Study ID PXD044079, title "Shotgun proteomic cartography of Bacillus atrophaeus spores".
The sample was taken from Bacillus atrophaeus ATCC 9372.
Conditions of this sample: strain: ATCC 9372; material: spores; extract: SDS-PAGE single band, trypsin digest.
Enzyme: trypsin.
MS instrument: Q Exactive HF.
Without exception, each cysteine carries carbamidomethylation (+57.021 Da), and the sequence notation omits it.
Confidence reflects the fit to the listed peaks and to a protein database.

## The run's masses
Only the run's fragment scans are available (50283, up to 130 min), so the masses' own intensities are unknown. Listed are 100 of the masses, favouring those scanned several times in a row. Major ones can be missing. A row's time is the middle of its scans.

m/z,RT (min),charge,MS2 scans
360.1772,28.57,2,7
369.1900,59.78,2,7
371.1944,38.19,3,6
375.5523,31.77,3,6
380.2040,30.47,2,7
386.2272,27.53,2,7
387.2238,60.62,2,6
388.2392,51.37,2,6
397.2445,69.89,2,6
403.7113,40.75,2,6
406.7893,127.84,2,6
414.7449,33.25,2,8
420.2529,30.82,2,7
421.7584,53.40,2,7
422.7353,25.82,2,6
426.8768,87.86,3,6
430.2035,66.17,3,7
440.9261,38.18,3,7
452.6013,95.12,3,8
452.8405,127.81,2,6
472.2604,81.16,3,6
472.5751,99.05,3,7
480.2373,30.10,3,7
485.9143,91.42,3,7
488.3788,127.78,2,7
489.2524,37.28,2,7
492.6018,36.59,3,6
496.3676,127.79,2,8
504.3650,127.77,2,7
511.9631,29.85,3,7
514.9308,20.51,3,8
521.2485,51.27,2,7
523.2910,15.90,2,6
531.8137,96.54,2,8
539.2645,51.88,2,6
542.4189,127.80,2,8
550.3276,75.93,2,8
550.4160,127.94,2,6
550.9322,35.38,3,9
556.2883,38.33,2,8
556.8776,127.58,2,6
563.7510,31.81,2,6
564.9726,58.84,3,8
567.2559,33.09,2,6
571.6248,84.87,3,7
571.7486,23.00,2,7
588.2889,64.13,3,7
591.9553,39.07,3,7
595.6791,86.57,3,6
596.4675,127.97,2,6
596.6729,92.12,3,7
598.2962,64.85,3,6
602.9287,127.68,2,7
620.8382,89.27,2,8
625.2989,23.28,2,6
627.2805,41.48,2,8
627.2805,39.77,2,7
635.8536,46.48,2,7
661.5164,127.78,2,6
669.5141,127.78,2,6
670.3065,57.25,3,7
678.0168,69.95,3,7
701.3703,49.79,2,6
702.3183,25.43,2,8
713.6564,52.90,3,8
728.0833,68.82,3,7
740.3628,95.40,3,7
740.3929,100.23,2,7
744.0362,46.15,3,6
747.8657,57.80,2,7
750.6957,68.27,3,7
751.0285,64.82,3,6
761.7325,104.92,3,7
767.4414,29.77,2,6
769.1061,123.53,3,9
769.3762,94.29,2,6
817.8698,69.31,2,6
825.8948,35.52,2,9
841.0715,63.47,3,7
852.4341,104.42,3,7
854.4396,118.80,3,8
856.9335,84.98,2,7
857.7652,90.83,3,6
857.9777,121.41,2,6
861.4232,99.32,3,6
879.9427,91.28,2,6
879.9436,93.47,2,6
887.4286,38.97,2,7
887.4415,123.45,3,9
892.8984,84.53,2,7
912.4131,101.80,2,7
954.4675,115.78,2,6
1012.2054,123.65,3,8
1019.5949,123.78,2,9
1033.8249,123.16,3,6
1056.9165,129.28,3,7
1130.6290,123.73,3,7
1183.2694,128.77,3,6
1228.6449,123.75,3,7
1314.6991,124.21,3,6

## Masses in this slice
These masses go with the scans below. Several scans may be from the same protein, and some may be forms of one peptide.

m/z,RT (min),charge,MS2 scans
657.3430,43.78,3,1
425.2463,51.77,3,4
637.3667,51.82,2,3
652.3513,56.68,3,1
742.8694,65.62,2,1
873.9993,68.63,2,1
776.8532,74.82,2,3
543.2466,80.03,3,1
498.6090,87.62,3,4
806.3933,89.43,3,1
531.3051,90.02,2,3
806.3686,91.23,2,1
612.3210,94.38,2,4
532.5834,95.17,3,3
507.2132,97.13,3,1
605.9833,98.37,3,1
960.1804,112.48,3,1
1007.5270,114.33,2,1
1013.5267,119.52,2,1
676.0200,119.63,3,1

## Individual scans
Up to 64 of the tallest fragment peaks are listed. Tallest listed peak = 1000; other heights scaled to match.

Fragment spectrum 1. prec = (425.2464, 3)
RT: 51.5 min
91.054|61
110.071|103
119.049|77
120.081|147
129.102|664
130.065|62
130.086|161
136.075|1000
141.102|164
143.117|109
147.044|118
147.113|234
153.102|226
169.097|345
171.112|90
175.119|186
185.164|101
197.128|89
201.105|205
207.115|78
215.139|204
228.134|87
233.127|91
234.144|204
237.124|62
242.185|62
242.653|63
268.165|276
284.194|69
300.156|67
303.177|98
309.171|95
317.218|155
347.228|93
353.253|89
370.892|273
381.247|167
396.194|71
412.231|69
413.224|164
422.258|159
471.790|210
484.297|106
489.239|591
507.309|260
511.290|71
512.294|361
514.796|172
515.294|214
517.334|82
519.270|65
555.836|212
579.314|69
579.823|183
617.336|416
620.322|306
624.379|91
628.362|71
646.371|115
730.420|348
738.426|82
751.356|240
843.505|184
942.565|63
Likeliest peptide: YPAVILKGEGAR
Estimated confidence: high
Annotated peaks:
| m/z | ion |
|---|---|
| 175.119 | y1 |
| 303.177 | y3 |
| 489.239 | y5 |
| 617.336 | y6 |
| 309.171 | y6(2+) |
| 730.420 | y7 |
| 843.505 | y8 |
| 422.258 | y8(2+) |
| 942.565 | y9 |
| 471.790 | y9(2+) |
| 507.309 | y10(2+) |
| 555.836 | y11(2+) |
| 370.892 | y11(3+) |
| 514.796 | b10(2+) |
| 413.224 | b4-H2O |
| 233.127 | a2 |
| 268.165 | int(PAV) |
| 284.194 | int(AVI) |
| 381.247 | int(PAVI) |
| 136.075 | Imm-Y |
| 515.294 | b10(2+) isotope |

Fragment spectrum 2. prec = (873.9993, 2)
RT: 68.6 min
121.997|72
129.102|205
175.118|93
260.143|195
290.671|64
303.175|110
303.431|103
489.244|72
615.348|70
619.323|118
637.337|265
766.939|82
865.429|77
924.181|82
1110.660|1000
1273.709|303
Relative to scan 1, the neutral mass is about 473.27 Da heavier. Recurring here: scan 1's y1, y3 and y5.
Likeliest peptide: LTMKYPAVILKGEGAR
Estimated confidence: fairly high
Annotated peaks:
| m/z | ion |
|---|---|
| 175.118 | y1 |
| 303.175 | y3 |
| 489.244 | y5 |
| 1110.660 | y11 |
| 1273.709 | y12 |
| 766.939 | y14(2+) |
| 637.337 | b5 |
| 619.323 | b5-H2O |
| 260.143 | int(MK) |

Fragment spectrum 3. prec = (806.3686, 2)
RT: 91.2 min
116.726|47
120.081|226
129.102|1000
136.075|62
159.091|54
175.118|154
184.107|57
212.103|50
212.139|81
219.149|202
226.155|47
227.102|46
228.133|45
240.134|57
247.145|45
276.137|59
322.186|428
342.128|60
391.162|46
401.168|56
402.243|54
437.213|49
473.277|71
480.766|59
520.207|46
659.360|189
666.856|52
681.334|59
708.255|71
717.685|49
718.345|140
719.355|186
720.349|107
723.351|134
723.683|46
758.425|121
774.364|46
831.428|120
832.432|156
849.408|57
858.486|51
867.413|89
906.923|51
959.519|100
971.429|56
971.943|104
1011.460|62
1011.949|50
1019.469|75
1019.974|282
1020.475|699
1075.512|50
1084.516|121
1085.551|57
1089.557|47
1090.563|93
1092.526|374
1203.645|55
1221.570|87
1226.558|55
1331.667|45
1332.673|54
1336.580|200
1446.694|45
Likeliest peptide: M(ox)KDEPQWMLDFR
Estimated confidence: high
Annotated peaks:
| m/z | ion |
|---|---|
| 175.118 | y1 |
| 322.186 | y2 |
| 437.213 | y3 |
| 681.334 | y5 |
| 867.413 | y6 |
| 1092.526 | y8 |
| 1221.570 | y9 |
| 1336.580 | y10 |
| 276.137 | b2 |
| 391.162 | b3 |
| 520.207 | b4 |
| 849.408 | y6-H2O |
| 1075.512 | y8-NH3 |
| 1446.694 | y11-H2O |
| 212.139 | b2-CH4SO |
| 774.364 | precursor-CH4SO(2+) |
| 342.128 | int(DEP) |
| 120.081 | Imm-F |
| 159.091 | Imm-W |

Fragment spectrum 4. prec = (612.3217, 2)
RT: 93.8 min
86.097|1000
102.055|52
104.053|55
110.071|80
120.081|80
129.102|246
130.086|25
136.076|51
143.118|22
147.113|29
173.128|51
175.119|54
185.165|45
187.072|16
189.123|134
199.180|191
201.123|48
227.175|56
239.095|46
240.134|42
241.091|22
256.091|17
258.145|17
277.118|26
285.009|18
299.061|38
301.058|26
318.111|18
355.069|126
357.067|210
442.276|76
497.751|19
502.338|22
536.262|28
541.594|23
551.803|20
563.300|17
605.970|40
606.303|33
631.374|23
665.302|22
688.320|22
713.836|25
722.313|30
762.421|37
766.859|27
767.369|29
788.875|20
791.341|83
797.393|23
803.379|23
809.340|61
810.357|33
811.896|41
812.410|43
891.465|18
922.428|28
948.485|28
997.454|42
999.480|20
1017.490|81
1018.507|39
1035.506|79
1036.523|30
Likeliest peptide: LIKFEMEGSIG
Estimated confidence: high
Annotated peaks:
| m/z | ion |
|---|---|
| 189.123 | y2 |
| 997.454 | y9 |
| 227.175 | b2 |
| 502.338 | b4 |
| 631.374 | b5 |
| 762.421 | b6 |
| 891.465 | b7 |
| 948.485 | b8 |
| 1035.506 | b9 |
| 258.145 | y3-H2O |
| 199.180 | a2 |
| 173.128 | int(SI-CO) |
| 187.072 | int(EG) |
| 201.123 | int(SI) |
| 277.118 | int(FE) |
| 318.111 | int(MEG) |
| 86.097 | Imm-L/I |
| 102.055 | Imm-E |
| 104.053 | Imm-M |
| 120.081 | Imm-F |

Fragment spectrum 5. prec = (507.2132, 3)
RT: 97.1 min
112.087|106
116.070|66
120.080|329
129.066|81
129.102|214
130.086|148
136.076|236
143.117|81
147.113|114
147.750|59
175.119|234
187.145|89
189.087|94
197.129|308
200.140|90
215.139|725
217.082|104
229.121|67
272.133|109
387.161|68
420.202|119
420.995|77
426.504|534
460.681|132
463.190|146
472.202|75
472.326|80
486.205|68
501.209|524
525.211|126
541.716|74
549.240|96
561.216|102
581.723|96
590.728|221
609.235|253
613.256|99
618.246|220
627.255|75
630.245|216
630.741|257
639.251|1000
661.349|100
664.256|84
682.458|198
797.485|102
Likeliest peptide: ELPMEYAVEMNR plus a calcium ion in place of two protons (+37.947 Da), site not determined
Estimated confidence: fairly high
Annotated peaks:
| m/z | ion |
|---|---|
| 175.119 | y1 |
| 420.202 | y3 |
| 549.240 | y4 |
| 525.211 | y8(2+) |
| 590.728 | y9(2+) |
| 639.251 | y10(2+) |
| 426.504 | y10(3+) |
| 272.133 | y2-NH3 |
| 581.723 | y9-H2O(2+) |
| 630.245 | y10-H2O(2+) |
| 630.741 | y10-NH3(2+) |
| 215.139 | a2 |
| 501.209 | precursor-H2O(3+) |
| 112.087 | Imm-R-NH3 |
| 136.076 | Imm-Y |

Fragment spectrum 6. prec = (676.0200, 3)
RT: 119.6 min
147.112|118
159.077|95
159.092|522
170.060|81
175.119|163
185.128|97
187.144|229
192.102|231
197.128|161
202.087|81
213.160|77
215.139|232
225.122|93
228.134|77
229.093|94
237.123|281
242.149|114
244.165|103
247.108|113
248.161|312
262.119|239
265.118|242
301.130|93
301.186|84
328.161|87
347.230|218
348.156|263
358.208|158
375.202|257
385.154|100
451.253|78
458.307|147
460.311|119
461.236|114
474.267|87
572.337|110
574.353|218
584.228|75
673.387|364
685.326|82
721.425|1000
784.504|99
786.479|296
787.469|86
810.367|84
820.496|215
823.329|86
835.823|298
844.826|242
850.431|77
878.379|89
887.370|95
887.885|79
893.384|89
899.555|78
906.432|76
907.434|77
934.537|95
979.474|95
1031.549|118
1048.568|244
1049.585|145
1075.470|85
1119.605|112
Likeliest peptide: YTTIQNWANNVFNLVTK
Estimated confidence: high
Annotated peaks:
| m/z | ion |
|---|---|
| 147.112 | y1 |
| 248.161 | y2 |
| 347.230 | y3 |
| 460.311 | y4 |
| 574.353 | y5 |
| 721.425 | y6 |
| 820.496 | y7 |
| 934.537 | y8 |
| 1048.568 | y9 |
| 1119.605 | y10 |
| 265.118 | b2 |
| 907.434 | b7 |
| 1031.549 | y9-NH3 |
| 247.108 | b2-H2O |
| 348.156 | b3-H2O |
| 461.236 | b4-H2O |
| 1075.470 | b9-NH3 |
| 237.123 | a2 |
| 187.144 | int(TI-CO) |
| 197.128 | int(TI-H2O) |
| 213.160 | int(LV) |
| 215.139 | int(TI) |
| 228.134 | int(NL) |
| 229.093 | int(NN) |
| 242.149 | int(IQ) |
| 262.119 | int(FN) |
| 301.130 | int(NW) |
| 328.161 | int(NNV) |
| 375.202 | int(FNL) |
| 474.267 | int(VFNL) |
| 159.092 | Imm-W |

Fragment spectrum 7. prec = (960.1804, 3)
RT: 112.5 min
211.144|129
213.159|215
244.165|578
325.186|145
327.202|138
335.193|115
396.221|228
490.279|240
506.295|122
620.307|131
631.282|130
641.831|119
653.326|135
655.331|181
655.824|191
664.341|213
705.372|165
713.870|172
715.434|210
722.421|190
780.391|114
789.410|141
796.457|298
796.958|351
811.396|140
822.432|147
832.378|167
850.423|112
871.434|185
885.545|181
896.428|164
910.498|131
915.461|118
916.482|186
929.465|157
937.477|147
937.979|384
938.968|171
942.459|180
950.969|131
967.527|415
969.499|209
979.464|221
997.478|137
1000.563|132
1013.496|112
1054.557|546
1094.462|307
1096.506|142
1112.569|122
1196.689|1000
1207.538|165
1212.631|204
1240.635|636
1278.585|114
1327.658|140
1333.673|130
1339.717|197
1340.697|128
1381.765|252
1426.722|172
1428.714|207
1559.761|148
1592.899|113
Likeliest peptide: VIPPTDNKFAALNSAVWSGGSFIYVPK
Estimated confidence: fairly high
Annotated peaks:
| m/z | ion |
|---|---|
| 244.165 | y2 |
| 506.295 | y4 |
| 910.498 | y8 |
| 967.527 | y9 |
| 1054.557 | y10 |
| 1240.635 | y11 |
| 1339.717 | y12 |
| 1333.673 | y25(2+) |
| 213.159 | b2 |
| 1381.765 | b13 |
| 653.326 | int(PPTDNK) |
Likely co-fragmented peptide: IVNPLGQPVDGLGPILTSK, 2+, precursor 959.55. Ions: b3 327.202, y3 335.193, y7 715.434, b7 722.421, y9 885.545, y10 1000.563, y12 1196.689

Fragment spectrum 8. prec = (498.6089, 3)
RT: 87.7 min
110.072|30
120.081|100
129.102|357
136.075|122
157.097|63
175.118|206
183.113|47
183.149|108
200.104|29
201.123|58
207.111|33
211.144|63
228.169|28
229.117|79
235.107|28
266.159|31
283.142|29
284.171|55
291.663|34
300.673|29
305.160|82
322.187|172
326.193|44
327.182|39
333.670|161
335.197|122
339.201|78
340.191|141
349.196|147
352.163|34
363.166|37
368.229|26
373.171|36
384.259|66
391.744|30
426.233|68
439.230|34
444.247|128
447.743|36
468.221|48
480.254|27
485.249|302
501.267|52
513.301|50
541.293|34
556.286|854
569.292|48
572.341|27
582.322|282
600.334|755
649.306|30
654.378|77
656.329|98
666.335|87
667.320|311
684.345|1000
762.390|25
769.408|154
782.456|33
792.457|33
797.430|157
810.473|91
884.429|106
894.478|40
Likeliest peptide: GVKVDTPLQAYFR
Estimated confidence: high
Annotated peaks:
| m/z | ion |
|---|---|
| 175.118 | y1 |
| 322.187 | y2 |
| 485.249 | y3 |
| 556.286 | y4 |
| 684.345 | y5 |
| 797.430 | y6 |
| 894.478 | y7 |
| 447.743 | y7(2+) |
| 157.097 | b2 |
| 384.259 | b4 |
| 600.334 | b6 |
| 300.673 | b6(2+) |
| 349.196 | b7(2+) |
| 810.473 | b8 |
| 305.160 | y2-NH3 |
| 468.221 | y3-NH3 |
| 667.320 | y5-NH3 |
| 439.230 | y7-NH3(2+) |
| 582.322 | b6-H2O |
| 291.663 | b6-H2O(2+) |
| 340.191 | b7-H2O(2+) |
| 792.457 | b8-H2O |
| 129.102 | a2 |
| 572.341 | a6 |
| 183.149 | int(PL-CO) |
| 200.104 | int(QA) |
| 207.111 | int(AY-CO) |
| 211.144 | int(PL) |
| 228.169 | int(VK) |
| 235.107 | int(AY) |
| 339.201 | int(PLQ) |
| 363.166 | int(QAY) |
| 444.247 | int(KVDT) |
| 120.081 | Imm-F |
| 136.075 | Imm-Y |

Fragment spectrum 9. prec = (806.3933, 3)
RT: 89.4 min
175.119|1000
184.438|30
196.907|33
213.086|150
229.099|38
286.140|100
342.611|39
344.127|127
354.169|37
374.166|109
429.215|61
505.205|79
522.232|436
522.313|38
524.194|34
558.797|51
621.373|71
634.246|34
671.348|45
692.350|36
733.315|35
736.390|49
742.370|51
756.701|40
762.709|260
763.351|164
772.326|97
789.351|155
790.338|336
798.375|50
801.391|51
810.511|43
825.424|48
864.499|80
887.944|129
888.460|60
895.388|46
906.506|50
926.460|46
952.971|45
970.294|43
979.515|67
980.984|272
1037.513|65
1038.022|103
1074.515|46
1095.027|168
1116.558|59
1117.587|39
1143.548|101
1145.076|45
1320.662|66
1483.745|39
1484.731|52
Likeliest peptide: MPDIGEYKYGFHDKDVSIFR
Estimated confidence: high
Annotated peaks:
| m/z | ion |
|---|---|
| 175.119 | y1 |
| 522.313 | y4 |
| 621.373 | y5 |
| 736.390 | y6 |
| 864.499 | y7 |
| 979.515 | y8 |
| 1116.558 | y9 |
| 558.797 | y9(2+) |
| 1320.662 | y11 |
| 1483.745 | y12 |
| 742.370 | y12(2+) |
| 887.944 | y14(2+) |
| 980.984 | y16(2+) |
| 1037.513 | y17(2+) |
| 1095.027 | y18(2+) |
| 1143.548 | y19(2+) |
| 762.709 | y19(3+) |
| 229.099 | b2 |
| 344.127 | b3 |
| 213.086 | int(PD) |
| 286.140 | int(DIG) |
| 1038.022 | y17(2+) isotope |

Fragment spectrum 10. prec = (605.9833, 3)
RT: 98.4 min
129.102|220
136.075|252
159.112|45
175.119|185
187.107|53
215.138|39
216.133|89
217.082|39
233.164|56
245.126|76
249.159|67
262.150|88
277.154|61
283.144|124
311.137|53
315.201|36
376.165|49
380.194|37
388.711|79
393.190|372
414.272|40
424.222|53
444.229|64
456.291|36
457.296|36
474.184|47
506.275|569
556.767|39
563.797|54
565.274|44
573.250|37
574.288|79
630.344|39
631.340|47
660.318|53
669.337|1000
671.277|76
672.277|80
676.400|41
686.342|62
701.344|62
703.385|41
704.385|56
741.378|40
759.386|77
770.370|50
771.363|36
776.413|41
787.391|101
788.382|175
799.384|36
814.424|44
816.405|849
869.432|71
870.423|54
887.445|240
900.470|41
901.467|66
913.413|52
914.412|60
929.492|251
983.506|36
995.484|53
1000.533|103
Likeliest peptide: VSKVSEEQLFYLMSR
Estimated confidence: high
Annotated peaks:
| m/z | ion |
|---|---|
| 175.119 | y1 |
| 262.150 | y2 |
| 393.190 | y3 |
| 506.275 | y4 |
| 669.337 | y5 |
| 816.405 | y6 |
| 929.492 | y7 |
| 187.107 | b2 |
| 315.201 | b3 |
| 414.272 | b4 |
| 630.344 | b6 |
| 759.386 | b7 |
| 380.194 | b7(2+) |
| 887.445 | b8 |
| 444.229 | b8(2+) |
| 1000.533 | b9 |
| 245.126 | y2-NH3 |
| 376.165 | y3-NH3 |
| 799.384 | y6-NH3 |
| 741.378 | b7-H2O |
| 869.432 | b8-H2O |
| 870.423 | b8-NH3 |
| 983.506 | b9-NH3 |
| 159.112 | a2 |
| 216.133 | int(SK) |
| 217.082 | int(SE) |
| 249.159 | int(YL-CO) |
| 277.154 | int(YL) |
| 283.144 | int(FY-CO) |
| 311.137 | int(FY) |
| 424.222 | int(LFY) |
| 474.184 | int(SEEQ) |
| 136.075 | Imm-Y |

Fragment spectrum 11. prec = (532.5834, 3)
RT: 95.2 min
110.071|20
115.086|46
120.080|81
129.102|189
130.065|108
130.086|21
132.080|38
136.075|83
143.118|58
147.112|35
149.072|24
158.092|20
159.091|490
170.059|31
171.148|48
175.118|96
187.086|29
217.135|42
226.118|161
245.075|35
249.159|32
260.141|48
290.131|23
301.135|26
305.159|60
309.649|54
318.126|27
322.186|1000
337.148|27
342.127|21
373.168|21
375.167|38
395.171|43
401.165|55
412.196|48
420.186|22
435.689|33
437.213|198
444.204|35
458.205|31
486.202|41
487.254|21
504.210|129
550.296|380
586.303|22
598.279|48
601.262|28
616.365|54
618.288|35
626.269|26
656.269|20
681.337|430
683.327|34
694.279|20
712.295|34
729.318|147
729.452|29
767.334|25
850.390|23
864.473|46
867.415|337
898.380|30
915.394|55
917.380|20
Compared with scan 3, the neutral mass is about 15.99 Da lighter. Recurring here: that scan's y1, y2, y3, y5 and y6. Shifted by that mass: scan 3's b2 to 260.141, b3 to 375.167, b4 to 504.210.
Likeliest peptide: MKDEPQWMLDFR
Estimated confidence: high
Annotated peaks:
| m/z | ion |
|---|---|
| 175.118 | y1 |
| 322.186 | y2 |
| 437.213 | y3 |
| 550.296 | y4 |
| 681.337 | y5 |
| 867.415 | y6 |
| 260.141 | b2 |
| 375.167 | b3 |
| 504.210 | b4 |
| 601.262 | b5 |
| 301.135 | b5(2+) |
| 729.318 | b6 |
| 915.394 | b7 |
| 458.205 | b7(2+) |
| 158.092 | y1-NH3 |
| 305.159 | y2-NH3 |
| 420.186 | y3-NH3 |
| 850.390 | y6-NH3 |
| 486.202 | b4-H2O |
| 712.295 | b6-NH3 |
| 898.380 | b7-NH3 |
| 226.118 | int(PQ) |
| 245.075 | int(DE) |
| 290.131 | int(WM-CO) |
| 318.126 | int(WM) |
| 342.127 | int(DEP) |
| 373.168 | int(KDE) |
| 412.196 | int(PQW) |
| 120.080 | Imm-F |
| 159.091 | Imm-W |

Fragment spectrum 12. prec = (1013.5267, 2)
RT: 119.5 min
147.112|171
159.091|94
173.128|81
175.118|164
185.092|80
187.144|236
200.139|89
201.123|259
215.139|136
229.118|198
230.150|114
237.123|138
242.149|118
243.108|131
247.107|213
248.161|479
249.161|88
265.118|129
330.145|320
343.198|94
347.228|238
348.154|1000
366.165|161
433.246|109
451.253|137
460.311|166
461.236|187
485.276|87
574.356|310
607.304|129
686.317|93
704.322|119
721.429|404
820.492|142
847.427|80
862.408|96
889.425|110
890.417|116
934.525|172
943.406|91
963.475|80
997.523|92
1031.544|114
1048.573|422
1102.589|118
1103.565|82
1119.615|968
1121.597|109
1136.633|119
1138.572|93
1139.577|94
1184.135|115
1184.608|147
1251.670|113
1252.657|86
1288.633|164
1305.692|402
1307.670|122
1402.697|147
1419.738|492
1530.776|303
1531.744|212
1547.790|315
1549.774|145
The same neutral mass as scan 6, at another charge and at about the same time. Recurring here: that scan's y3, y4, y5, y6, y7, y8, y9 and y10.
Likeliest peptide: YTTIQNWANNVFNLVTK
Estimated confidence: high
Annotated peaks:
| m/z | ion |
|---|---|
| 147.112 | y1 |
| 248.161 | y2 |
| 347.228 | y3 |
| 460.311 | y4 |
| 574.356 | y5 |
| 721.429 | y6 |
| 820.492 | y7 |
| 934.525 | y8 |
| 1048.573 | y9 |
| 1119.615 | y10 |
| 1305.692 | y11 |
| 1419.738 | y12 |
| 1547.790 | y13 |
| 265.118 | b2 |
| 366.165 | b3 |
| 607.304 | b5 |
| 230.150 | y2-H2O |
| 1031.544 | y9-NH3 |
| 1102.589 | y10-NH3 |
| 1402.697 | y12-NH3 |
| 1530.776 | y13-NH3 |
| 247.107 | b2-H2O |
| 348.154 | b3-H2O |
| 461.236 | b4-H2O |
| 704.322 | b6-NH3 |
| 889.425 | b7-H2O |
| 237.123 | a2 |
| 173.128 | int(VT-CO) |
| 187.144 | int(TI-CO) |
| 201.123 | int(VT) |
| 215.139 | int(TI) |
| 242.149 | int(IQ) |
| 243.108 | int(QN) |
| 343.198 | int(TIQ) |
| 159.091 | Imm-W |

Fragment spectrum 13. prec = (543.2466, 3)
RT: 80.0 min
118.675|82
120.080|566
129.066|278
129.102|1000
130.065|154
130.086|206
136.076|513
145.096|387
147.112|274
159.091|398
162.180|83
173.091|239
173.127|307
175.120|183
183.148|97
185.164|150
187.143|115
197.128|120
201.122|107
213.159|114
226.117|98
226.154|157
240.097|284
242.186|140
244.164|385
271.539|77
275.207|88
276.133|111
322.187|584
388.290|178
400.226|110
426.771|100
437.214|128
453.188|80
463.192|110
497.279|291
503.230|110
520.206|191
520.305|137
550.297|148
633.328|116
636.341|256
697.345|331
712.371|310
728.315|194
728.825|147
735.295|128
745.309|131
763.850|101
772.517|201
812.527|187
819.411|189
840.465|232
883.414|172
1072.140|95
Against scan 3, this peptide measures about 16.00 Da heavier. The peaks in common include scan 3's b2, b4, y1, y2 and y3. Shifted by that mass: scan 3's y6 to 883.414.
Likeliest peptide: M(ox)KDEPQWM(ox)LDFR
Estimated confidence: high
Annotated peaks:
| m/z | ion |
|---|---|
| 175.120 | y1 |
| 322.187 | y2 |
| 437.214 | y3 |
| 550.297 | y4 |
| 883.414 | y6 |
| 276.133 | b2 |
| 520.206 | b4 |
| 819.411 | y6-CH4SO |
| 120.080 | Imm-F |
| 159.091 | Imm-W |

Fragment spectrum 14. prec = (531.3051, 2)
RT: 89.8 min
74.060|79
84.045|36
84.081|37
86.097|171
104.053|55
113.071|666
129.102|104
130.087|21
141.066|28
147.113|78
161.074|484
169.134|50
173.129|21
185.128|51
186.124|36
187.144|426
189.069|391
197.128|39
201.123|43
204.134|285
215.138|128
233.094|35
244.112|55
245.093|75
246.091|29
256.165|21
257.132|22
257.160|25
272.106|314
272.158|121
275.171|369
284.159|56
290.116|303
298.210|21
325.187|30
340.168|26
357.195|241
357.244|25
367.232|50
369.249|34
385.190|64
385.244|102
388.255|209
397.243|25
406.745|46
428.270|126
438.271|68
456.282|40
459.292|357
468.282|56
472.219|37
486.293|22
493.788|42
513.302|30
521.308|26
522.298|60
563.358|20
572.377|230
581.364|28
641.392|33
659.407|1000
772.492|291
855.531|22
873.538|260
Likeliest peptide: GMTLSIALAGK
Estimated confidence: high
Annotated peaks:
| m/z | ion |
|---|---|
| 147.113 | y1 |
| 204.134 | y2 |
| 275.171 | y3 |
| 388.255 | y4 |
| 459.292 | y5 |
| 572.377 | y6 |
| 659.407 | y7 |
| 772.492 | y8 |
| 873.538 | y9 |
| 189.069 | b2 |
| 290.116 | b3 |
| 129.102 | y1-H2O |
| 130.087 | y1-NH3 |
| 186.124 | y2-H2O |
| 257.160 | y3-H2O |
| 641.392 | y7-H2O |
| 855.531 | y9-H2O |
| 428.270 | y9-H2O(2+) |
| 493.788 | y10-H2O(2+) |
| 272.106 | b3-H2O |
| 385.190 | b4-H2O |
| 472.219 | b5-H2O |
| 161.074 | a2 |
| 522.298 | precursor-H2O(2+) |
| 173.129 | int(LS-CO) |
| 185.128 | int(IA) |
| 187.144 | int(TL-CO) |
| 197.128 | int(TL-H2O) |
| 201.123 | int(LS) |
| 215.138 | int(TL) |
| 233.094 | int(MT) |
| 256.165 | int(ALA) |
| 272.158 | int(SIA) |
| 298.210 | int(IAL) |
| 369.249 | int(IALA) |
| 385.244 | int(LSIA) |
| 74.060 | Imm-T |
| 84.081 | Imm-K-NH3 |
| 86.097 | Imm-L/I |
| 104.053 | Imm-M |

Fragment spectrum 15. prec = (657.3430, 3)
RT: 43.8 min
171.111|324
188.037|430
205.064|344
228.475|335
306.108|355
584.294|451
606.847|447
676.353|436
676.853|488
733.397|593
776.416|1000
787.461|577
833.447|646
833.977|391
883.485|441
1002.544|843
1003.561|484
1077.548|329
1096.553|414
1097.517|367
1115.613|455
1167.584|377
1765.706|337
Likeliest peptide: GM(ox)TLSIALAGKGQHQDAGAK
Estimated confidence: fairly high
Annotated peaks:
| m/z | ion |
|---|---|
| 1096.553 | y11 |
| 1167.584 | y12 |
| 584.294 | y12(2+) |
| 676.353 | y14(2+) |
| 776.416 | y16(2+) |
| 883.485 | y18(2+) |
| 205.064 | b2 |
| 306.108 | b3 |
| 676.853 | y14(2+) isotope |

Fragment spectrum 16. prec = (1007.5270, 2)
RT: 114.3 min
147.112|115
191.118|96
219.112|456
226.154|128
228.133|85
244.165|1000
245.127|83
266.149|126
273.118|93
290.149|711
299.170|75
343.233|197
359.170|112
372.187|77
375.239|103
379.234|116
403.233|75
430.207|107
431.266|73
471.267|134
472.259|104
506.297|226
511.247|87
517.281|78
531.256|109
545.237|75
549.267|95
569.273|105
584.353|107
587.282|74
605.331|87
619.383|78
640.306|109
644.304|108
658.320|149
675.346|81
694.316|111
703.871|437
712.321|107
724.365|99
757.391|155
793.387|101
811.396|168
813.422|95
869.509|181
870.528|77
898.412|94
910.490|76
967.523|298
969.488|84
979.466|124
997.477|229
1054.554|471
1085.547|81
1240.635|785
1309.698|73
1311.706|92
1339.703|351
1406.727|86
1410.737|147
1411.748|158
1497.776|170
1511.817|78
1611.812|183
Against scan 7, the neutral mass is about 864.48 Da lighter. The peaks in common include scan 7's y2, y4, y9, y10, y11 and y12. Shifted by that mass: that scan's b13 to 517.281 (b5 here).
Likeliest peptide: FAALNSAVWSGGSFIYVPK
Estimated confidence: high
Annotated peaks:
| m/z | ion |
|---|---|
| 147.112 | y1 |
| 244.165 | y2 |
| 343.233 | y3 |
| 506.297 | y4 |
| 619.383 | y5 |
| 967.523 | y9 |
| 1054.554 | y10 |
| 1240.635 | y11 |
| 1339.703 | y12 |
| 1410.737 | y13 |
| 1497.776 | y14 |
| 1611.812 | y15 |
| 219.112 | b2 |
| 290.149 | b3 |
| 403.233 | b4 |
| 517.281 | b5 |
| 675.346 | b7 |
| 226.154 | y2-H2O |
| 587.282 | b6-NH3 |
| 658.320 | b7-NH3 |
| 757.391 | b8-NH3 |
| 191.118 | a2 |
| 375.239 | a4 |
| 228.133 | int(LN) |
| 273.118 | int(NSA) |
| 299.170 | int(ALN) |
| 372.187 | int(NSAV) |
| 430.207 | int(VWSG) |
| 1411.748 | y13 isotope |

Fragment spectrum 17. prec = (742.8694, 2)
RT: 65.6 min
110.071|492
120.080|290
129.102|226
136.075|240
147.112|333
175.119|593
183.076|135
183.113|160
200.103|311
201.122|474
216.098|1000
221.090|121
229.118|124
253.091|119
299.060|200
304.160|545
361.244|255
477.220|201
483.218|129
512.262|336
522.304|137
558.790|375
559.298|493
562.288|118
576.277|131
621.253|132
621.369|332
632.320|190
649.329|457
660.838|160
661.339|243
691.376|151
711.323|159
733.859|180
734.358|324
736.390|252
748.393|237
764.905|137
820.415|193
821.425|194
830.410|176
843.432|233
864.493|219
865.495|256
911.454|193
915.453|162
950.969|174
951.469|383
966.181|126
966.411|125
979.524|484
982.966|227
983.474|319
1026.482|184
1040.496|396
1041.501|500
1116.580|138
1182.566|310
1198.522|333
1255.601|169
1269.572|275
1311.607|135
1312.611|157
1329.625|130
Likeliest peptide: YGFHDKDVSIFR via the M+1 peak
Estimated confidence: high
Annotated peaks:
| m/z | ion |
|---|---|
| 175.119 | y1 |
| 522.304 | y4 |
| 621.369 | y5 |
| 736.390 | y6 |
| 864.493 | y7 |
| 979.524 | y8 |
| 1116.580 | y9 |
| 558.790 | y9(2+) |
| 632.320 | y10(2+) |
| 660.838 | y11(2+) |
| 221.090 | b2 |
| 733.859 | precursor-NH3(2+) |
| 110.071 | Imm-H |
| 120.080 | Imm-F |
| 136.075 | Imm-Y |
| 661.339 | y11(2+) isotope |
| 734.358 | precursor-NH3(2+) isotope |
| 865.495 | y7 isotope |

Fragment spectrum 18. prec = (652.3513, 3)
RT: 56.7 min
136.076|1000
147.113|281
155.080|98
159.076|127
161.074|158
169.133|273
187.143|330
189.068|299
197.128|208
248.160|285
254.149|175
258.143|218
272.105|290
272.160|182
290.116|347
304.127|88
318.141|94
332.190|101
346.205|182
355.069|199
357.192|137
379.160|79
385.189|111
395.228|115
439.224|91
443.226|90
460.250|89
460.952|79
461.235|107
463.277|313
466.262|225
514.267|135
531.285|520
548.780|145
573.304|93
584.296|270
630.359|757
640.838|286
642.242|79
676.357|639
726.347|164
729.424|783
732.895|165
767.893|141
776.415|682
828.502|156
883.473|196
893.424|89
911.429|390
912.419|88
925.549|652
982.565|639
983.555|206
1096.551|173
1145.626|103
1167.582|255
Likeliest peptide: GMTLSIALAGKGQHQDAGAK via the M+1 peak
Estimated confidence: fairly high
Annotated peaks:
| m/z | ion |
|---|---|
| 147.113 | y1 |
| 346.205 | y4 |
| 461.235 | y5 |
| 726.347 | y7 |
| 911.429 | y9 |
| 1096.551 | y11 |
| 548.780 | y11(2+) |
| 1167.582 | y12 |
| 584.296 | y12(2+) |
| 640.838 | y13(2+) |
| 676.357 | y14(2+) |
| 732.895 | y15(2+) |
| 776.415 | y16(2+) |
| 883.473 | y18(2+) |
| 189.068 | b2 |
| 290.116 | b3 |
| 258.143 | y3-NH3 |
| 443.226 | y5-H2O |
| 893.424 | y9-H2O |
| 767.893 | y16-NH3(2+) |
| 272.105 | b3-H2O |
| 385.189 | b4-H2O |
| 161.074 | a2 |
| 254.149 | int(SIA-H2O) |
| 272.160 | int(SIA) |

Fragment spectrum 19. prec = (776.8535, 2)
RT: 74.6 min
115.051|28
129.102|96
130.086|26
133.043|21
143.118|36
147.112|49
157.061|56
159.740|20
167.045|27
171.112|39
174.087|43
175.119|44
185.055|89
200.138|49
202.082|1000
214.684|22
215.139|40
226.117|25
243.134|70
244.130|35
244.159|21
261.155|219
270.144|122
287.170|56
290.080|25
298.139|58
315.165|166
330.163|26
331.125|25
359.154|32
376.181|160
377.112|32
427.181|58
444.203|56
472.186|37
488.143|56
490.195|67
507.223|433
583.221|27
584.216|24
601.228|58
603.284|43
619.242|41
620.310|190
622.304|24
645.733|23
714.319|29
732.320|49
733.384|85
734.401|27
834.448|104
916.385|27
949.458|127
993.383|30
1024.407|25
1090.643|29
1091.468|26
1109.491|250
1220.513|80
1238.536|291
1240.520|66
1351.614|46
Likeliest peptide: SNIECDTLIMDNK
Estimated confidence: high
Annotated peaks:
| m/z | ion |
|---|---|
| 147.112 | y1 |
| 261.155 | y2 |
| 376.181 | y3 |
| 507.223 | y4 |
| 620.310 | y5 |
| 733.384 | y6 |
| 834.448 | y7 |
| 949.458 | y8 |
| 1109.491 | y9 |
| 1238.536 | y10 |
| 1351.614 | y11 |
| 202.082 | b2 |
| 315.165 | b3 |
| 444.203 | b4 |
| 129.102 | y1-H2O |
| 130.086 | y1-NH3 |
| 244.130 | y2-NH3 |
| 359.154 | y3-NH3 |
| 490.195 | y4-NH3 |
| 603.284 | y5-NH3 |
| 1091.468 | y9-H2O |
| 1220.513 | y10-H2O |
| 185.055 | b2-NH3 |
| 298.139 | b3-NH3 |
| 427.181 | b4-NH3 |
| 174.087 | a2 |
| 287.170 | a3 |
| 215.139 | int(TL) |
| 243.134 | int(IE) |
| 290.080 | int(EC) |
| 330.163 | int(DTL) |
| 377.112 | int(CDT) |
| 133.043 | Imm-C(cam) |

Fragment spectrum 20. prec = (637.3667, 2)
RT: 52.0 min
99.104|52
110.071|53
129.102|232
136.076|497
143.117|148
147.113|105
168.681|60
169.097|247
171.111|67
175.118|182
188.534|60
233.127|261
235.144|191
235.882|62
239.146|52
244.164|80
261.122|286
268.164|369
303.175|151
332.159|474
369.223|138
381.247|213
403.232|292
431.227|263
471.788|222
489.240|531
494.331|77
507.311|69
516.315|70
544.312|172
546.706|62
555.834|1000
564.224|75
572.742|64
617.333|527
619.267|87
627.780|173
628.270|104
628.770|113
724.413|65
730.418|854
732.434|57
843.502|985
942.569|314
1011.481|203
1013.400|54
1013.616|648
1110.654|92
Same neutral mass as scan 1, in a different charge state. Recurring here: scan 1's y5, y6, y7, y8, y9, y9(2+), y10(2+) and y11(2+).
Likeliest peptide: YPAVILKGEGAR
Estimated confidence: high
Annotated peaks:
| m/z | ion |
|---|---|
| 175.118 | y1 |
| 303.175 | y3 |
| 489.240 | y5 |
| 617.333 | y6 |
| 730.418 | y7 |
| 843.502 | y8 |
| 942.569 | y9 |
| 471.788 | y9(2+) |
| 1013.616 | y10 |
| 507.311 | y10(2+) |
| 1110.654 | y11 |
| 555.834 | y11(2+) |
| 261.122 | b2 |
| 332.159 | b3 |
| 431.227 | b4 |
| 544.312 | b5 |
| 233.127 | a2 |
| 403.232 | a4 |
| 516.315 | a5 |
| 143.117 | int(AV-CO) |
| 169.097 | int(PA) |
| 171.111 | int(AV) |
| 268.164 | int(PAV) |
| 381.247 | int(PAVI) |
| 494.331 | int(PAVIL) |
| 136.076 | Imm-Y |

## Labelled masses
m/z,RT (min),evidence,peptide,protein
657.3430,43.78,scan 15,GM(ox)TLSIALAGKGQHQDAGAK,FeS cluster formation protein (A0ABM5M0W1)
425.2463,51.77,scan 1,YPAVILKGEGAR,FeS cluster formation protein (A0ABM5M0W1)
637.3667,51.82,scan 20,YPAVILKGEGAR,FeS cluster formation protein (A0ABM5M0W1)
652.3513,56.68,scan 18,GMTLSIALAGKGQHQDAGAK via the M+1 peak,FeS cluster formation protein (A0ABM5M0W1)
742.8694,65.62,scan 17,YGFHDKDVSIFR via the M+1 peak,FeS cluster formation protein (A0ABM5M0W1)
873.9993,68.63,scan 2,LTMKYPAVILKGEGAR,FeS cluster formation protein (A0ABM5M0W1)
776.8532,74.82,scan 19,SNIECDTLIMDNK,FeS cluster formation protein (A0ABM5M0W1)
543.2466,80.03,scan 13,M(ox)KDEPQWM(ox)LDFR,FeS cluster formation protein (A0ABM5M0W1)
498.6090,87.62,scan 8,GVKVDTPLQAYFR,FeS cluster formation protein (A0ABM5M0W1)
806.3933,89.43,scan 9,MPDIGEYKYGFHDKDVSIFR,FeS cluster formation protein (A0ABM5M0W1)
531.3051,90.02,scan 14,GMTLSIALAGK,FeS cluster formation protein (A0ABM5M0W1)
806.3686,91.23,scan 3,M(ox)KDEPQWMLDFR,FeS cluster formation protein (A0ABM5M0W1)
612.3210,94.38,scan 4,LIKFEMEGSIG,FeS cluster formation protein (A0ABM5M0W1)
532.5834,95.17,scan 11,MKDEPQWMLDFR,FeS cluster formation protein (A0ABM5M0W1)
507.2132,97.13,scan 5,ELPMEYAVEMNR with a calcium ion in place of two protons (+37.947 Da) (unlocalised),FeS cluster formation protein (A0ABM5M0W1)
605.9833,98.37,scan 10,VSKVSEEQLFYLMSR,FeS cluster formation protein (A0ABM5M0W1)
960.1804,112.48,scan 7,VIPPTDNKFAALNSAVWSGGSFIYVPK,FeS cluster formation protein (A0ABM5M0W1)
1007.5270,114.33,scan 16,FAALNSAVWSGGSFIYVPK,FeS cluster formation protein (A0ABM5M0W1)
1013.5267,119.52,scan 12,YTTIQNWANNVFNLVTK,FeS cluster formation protein (A0ABM5M0W1)
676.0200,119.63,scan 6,YTTIQNWANNVFNLVTK,FeS cluster formation protein (A0ABM5M0W1)

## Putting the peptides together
- Scans 1, 2, 3, 4, 5, 6, 7, 8, 9, 10, 11, 12, 13, 14, 15, 16, 17, 18, 19 and 20: 15 peptides of FeS cluster formation protein (BATR1942_14250, A0ABM5M0W1). These scans cover residues 5-24, 40-51, 164-203, 258-274, 295-330, 371-383, 407-421 and 443-465 of its 465 residues.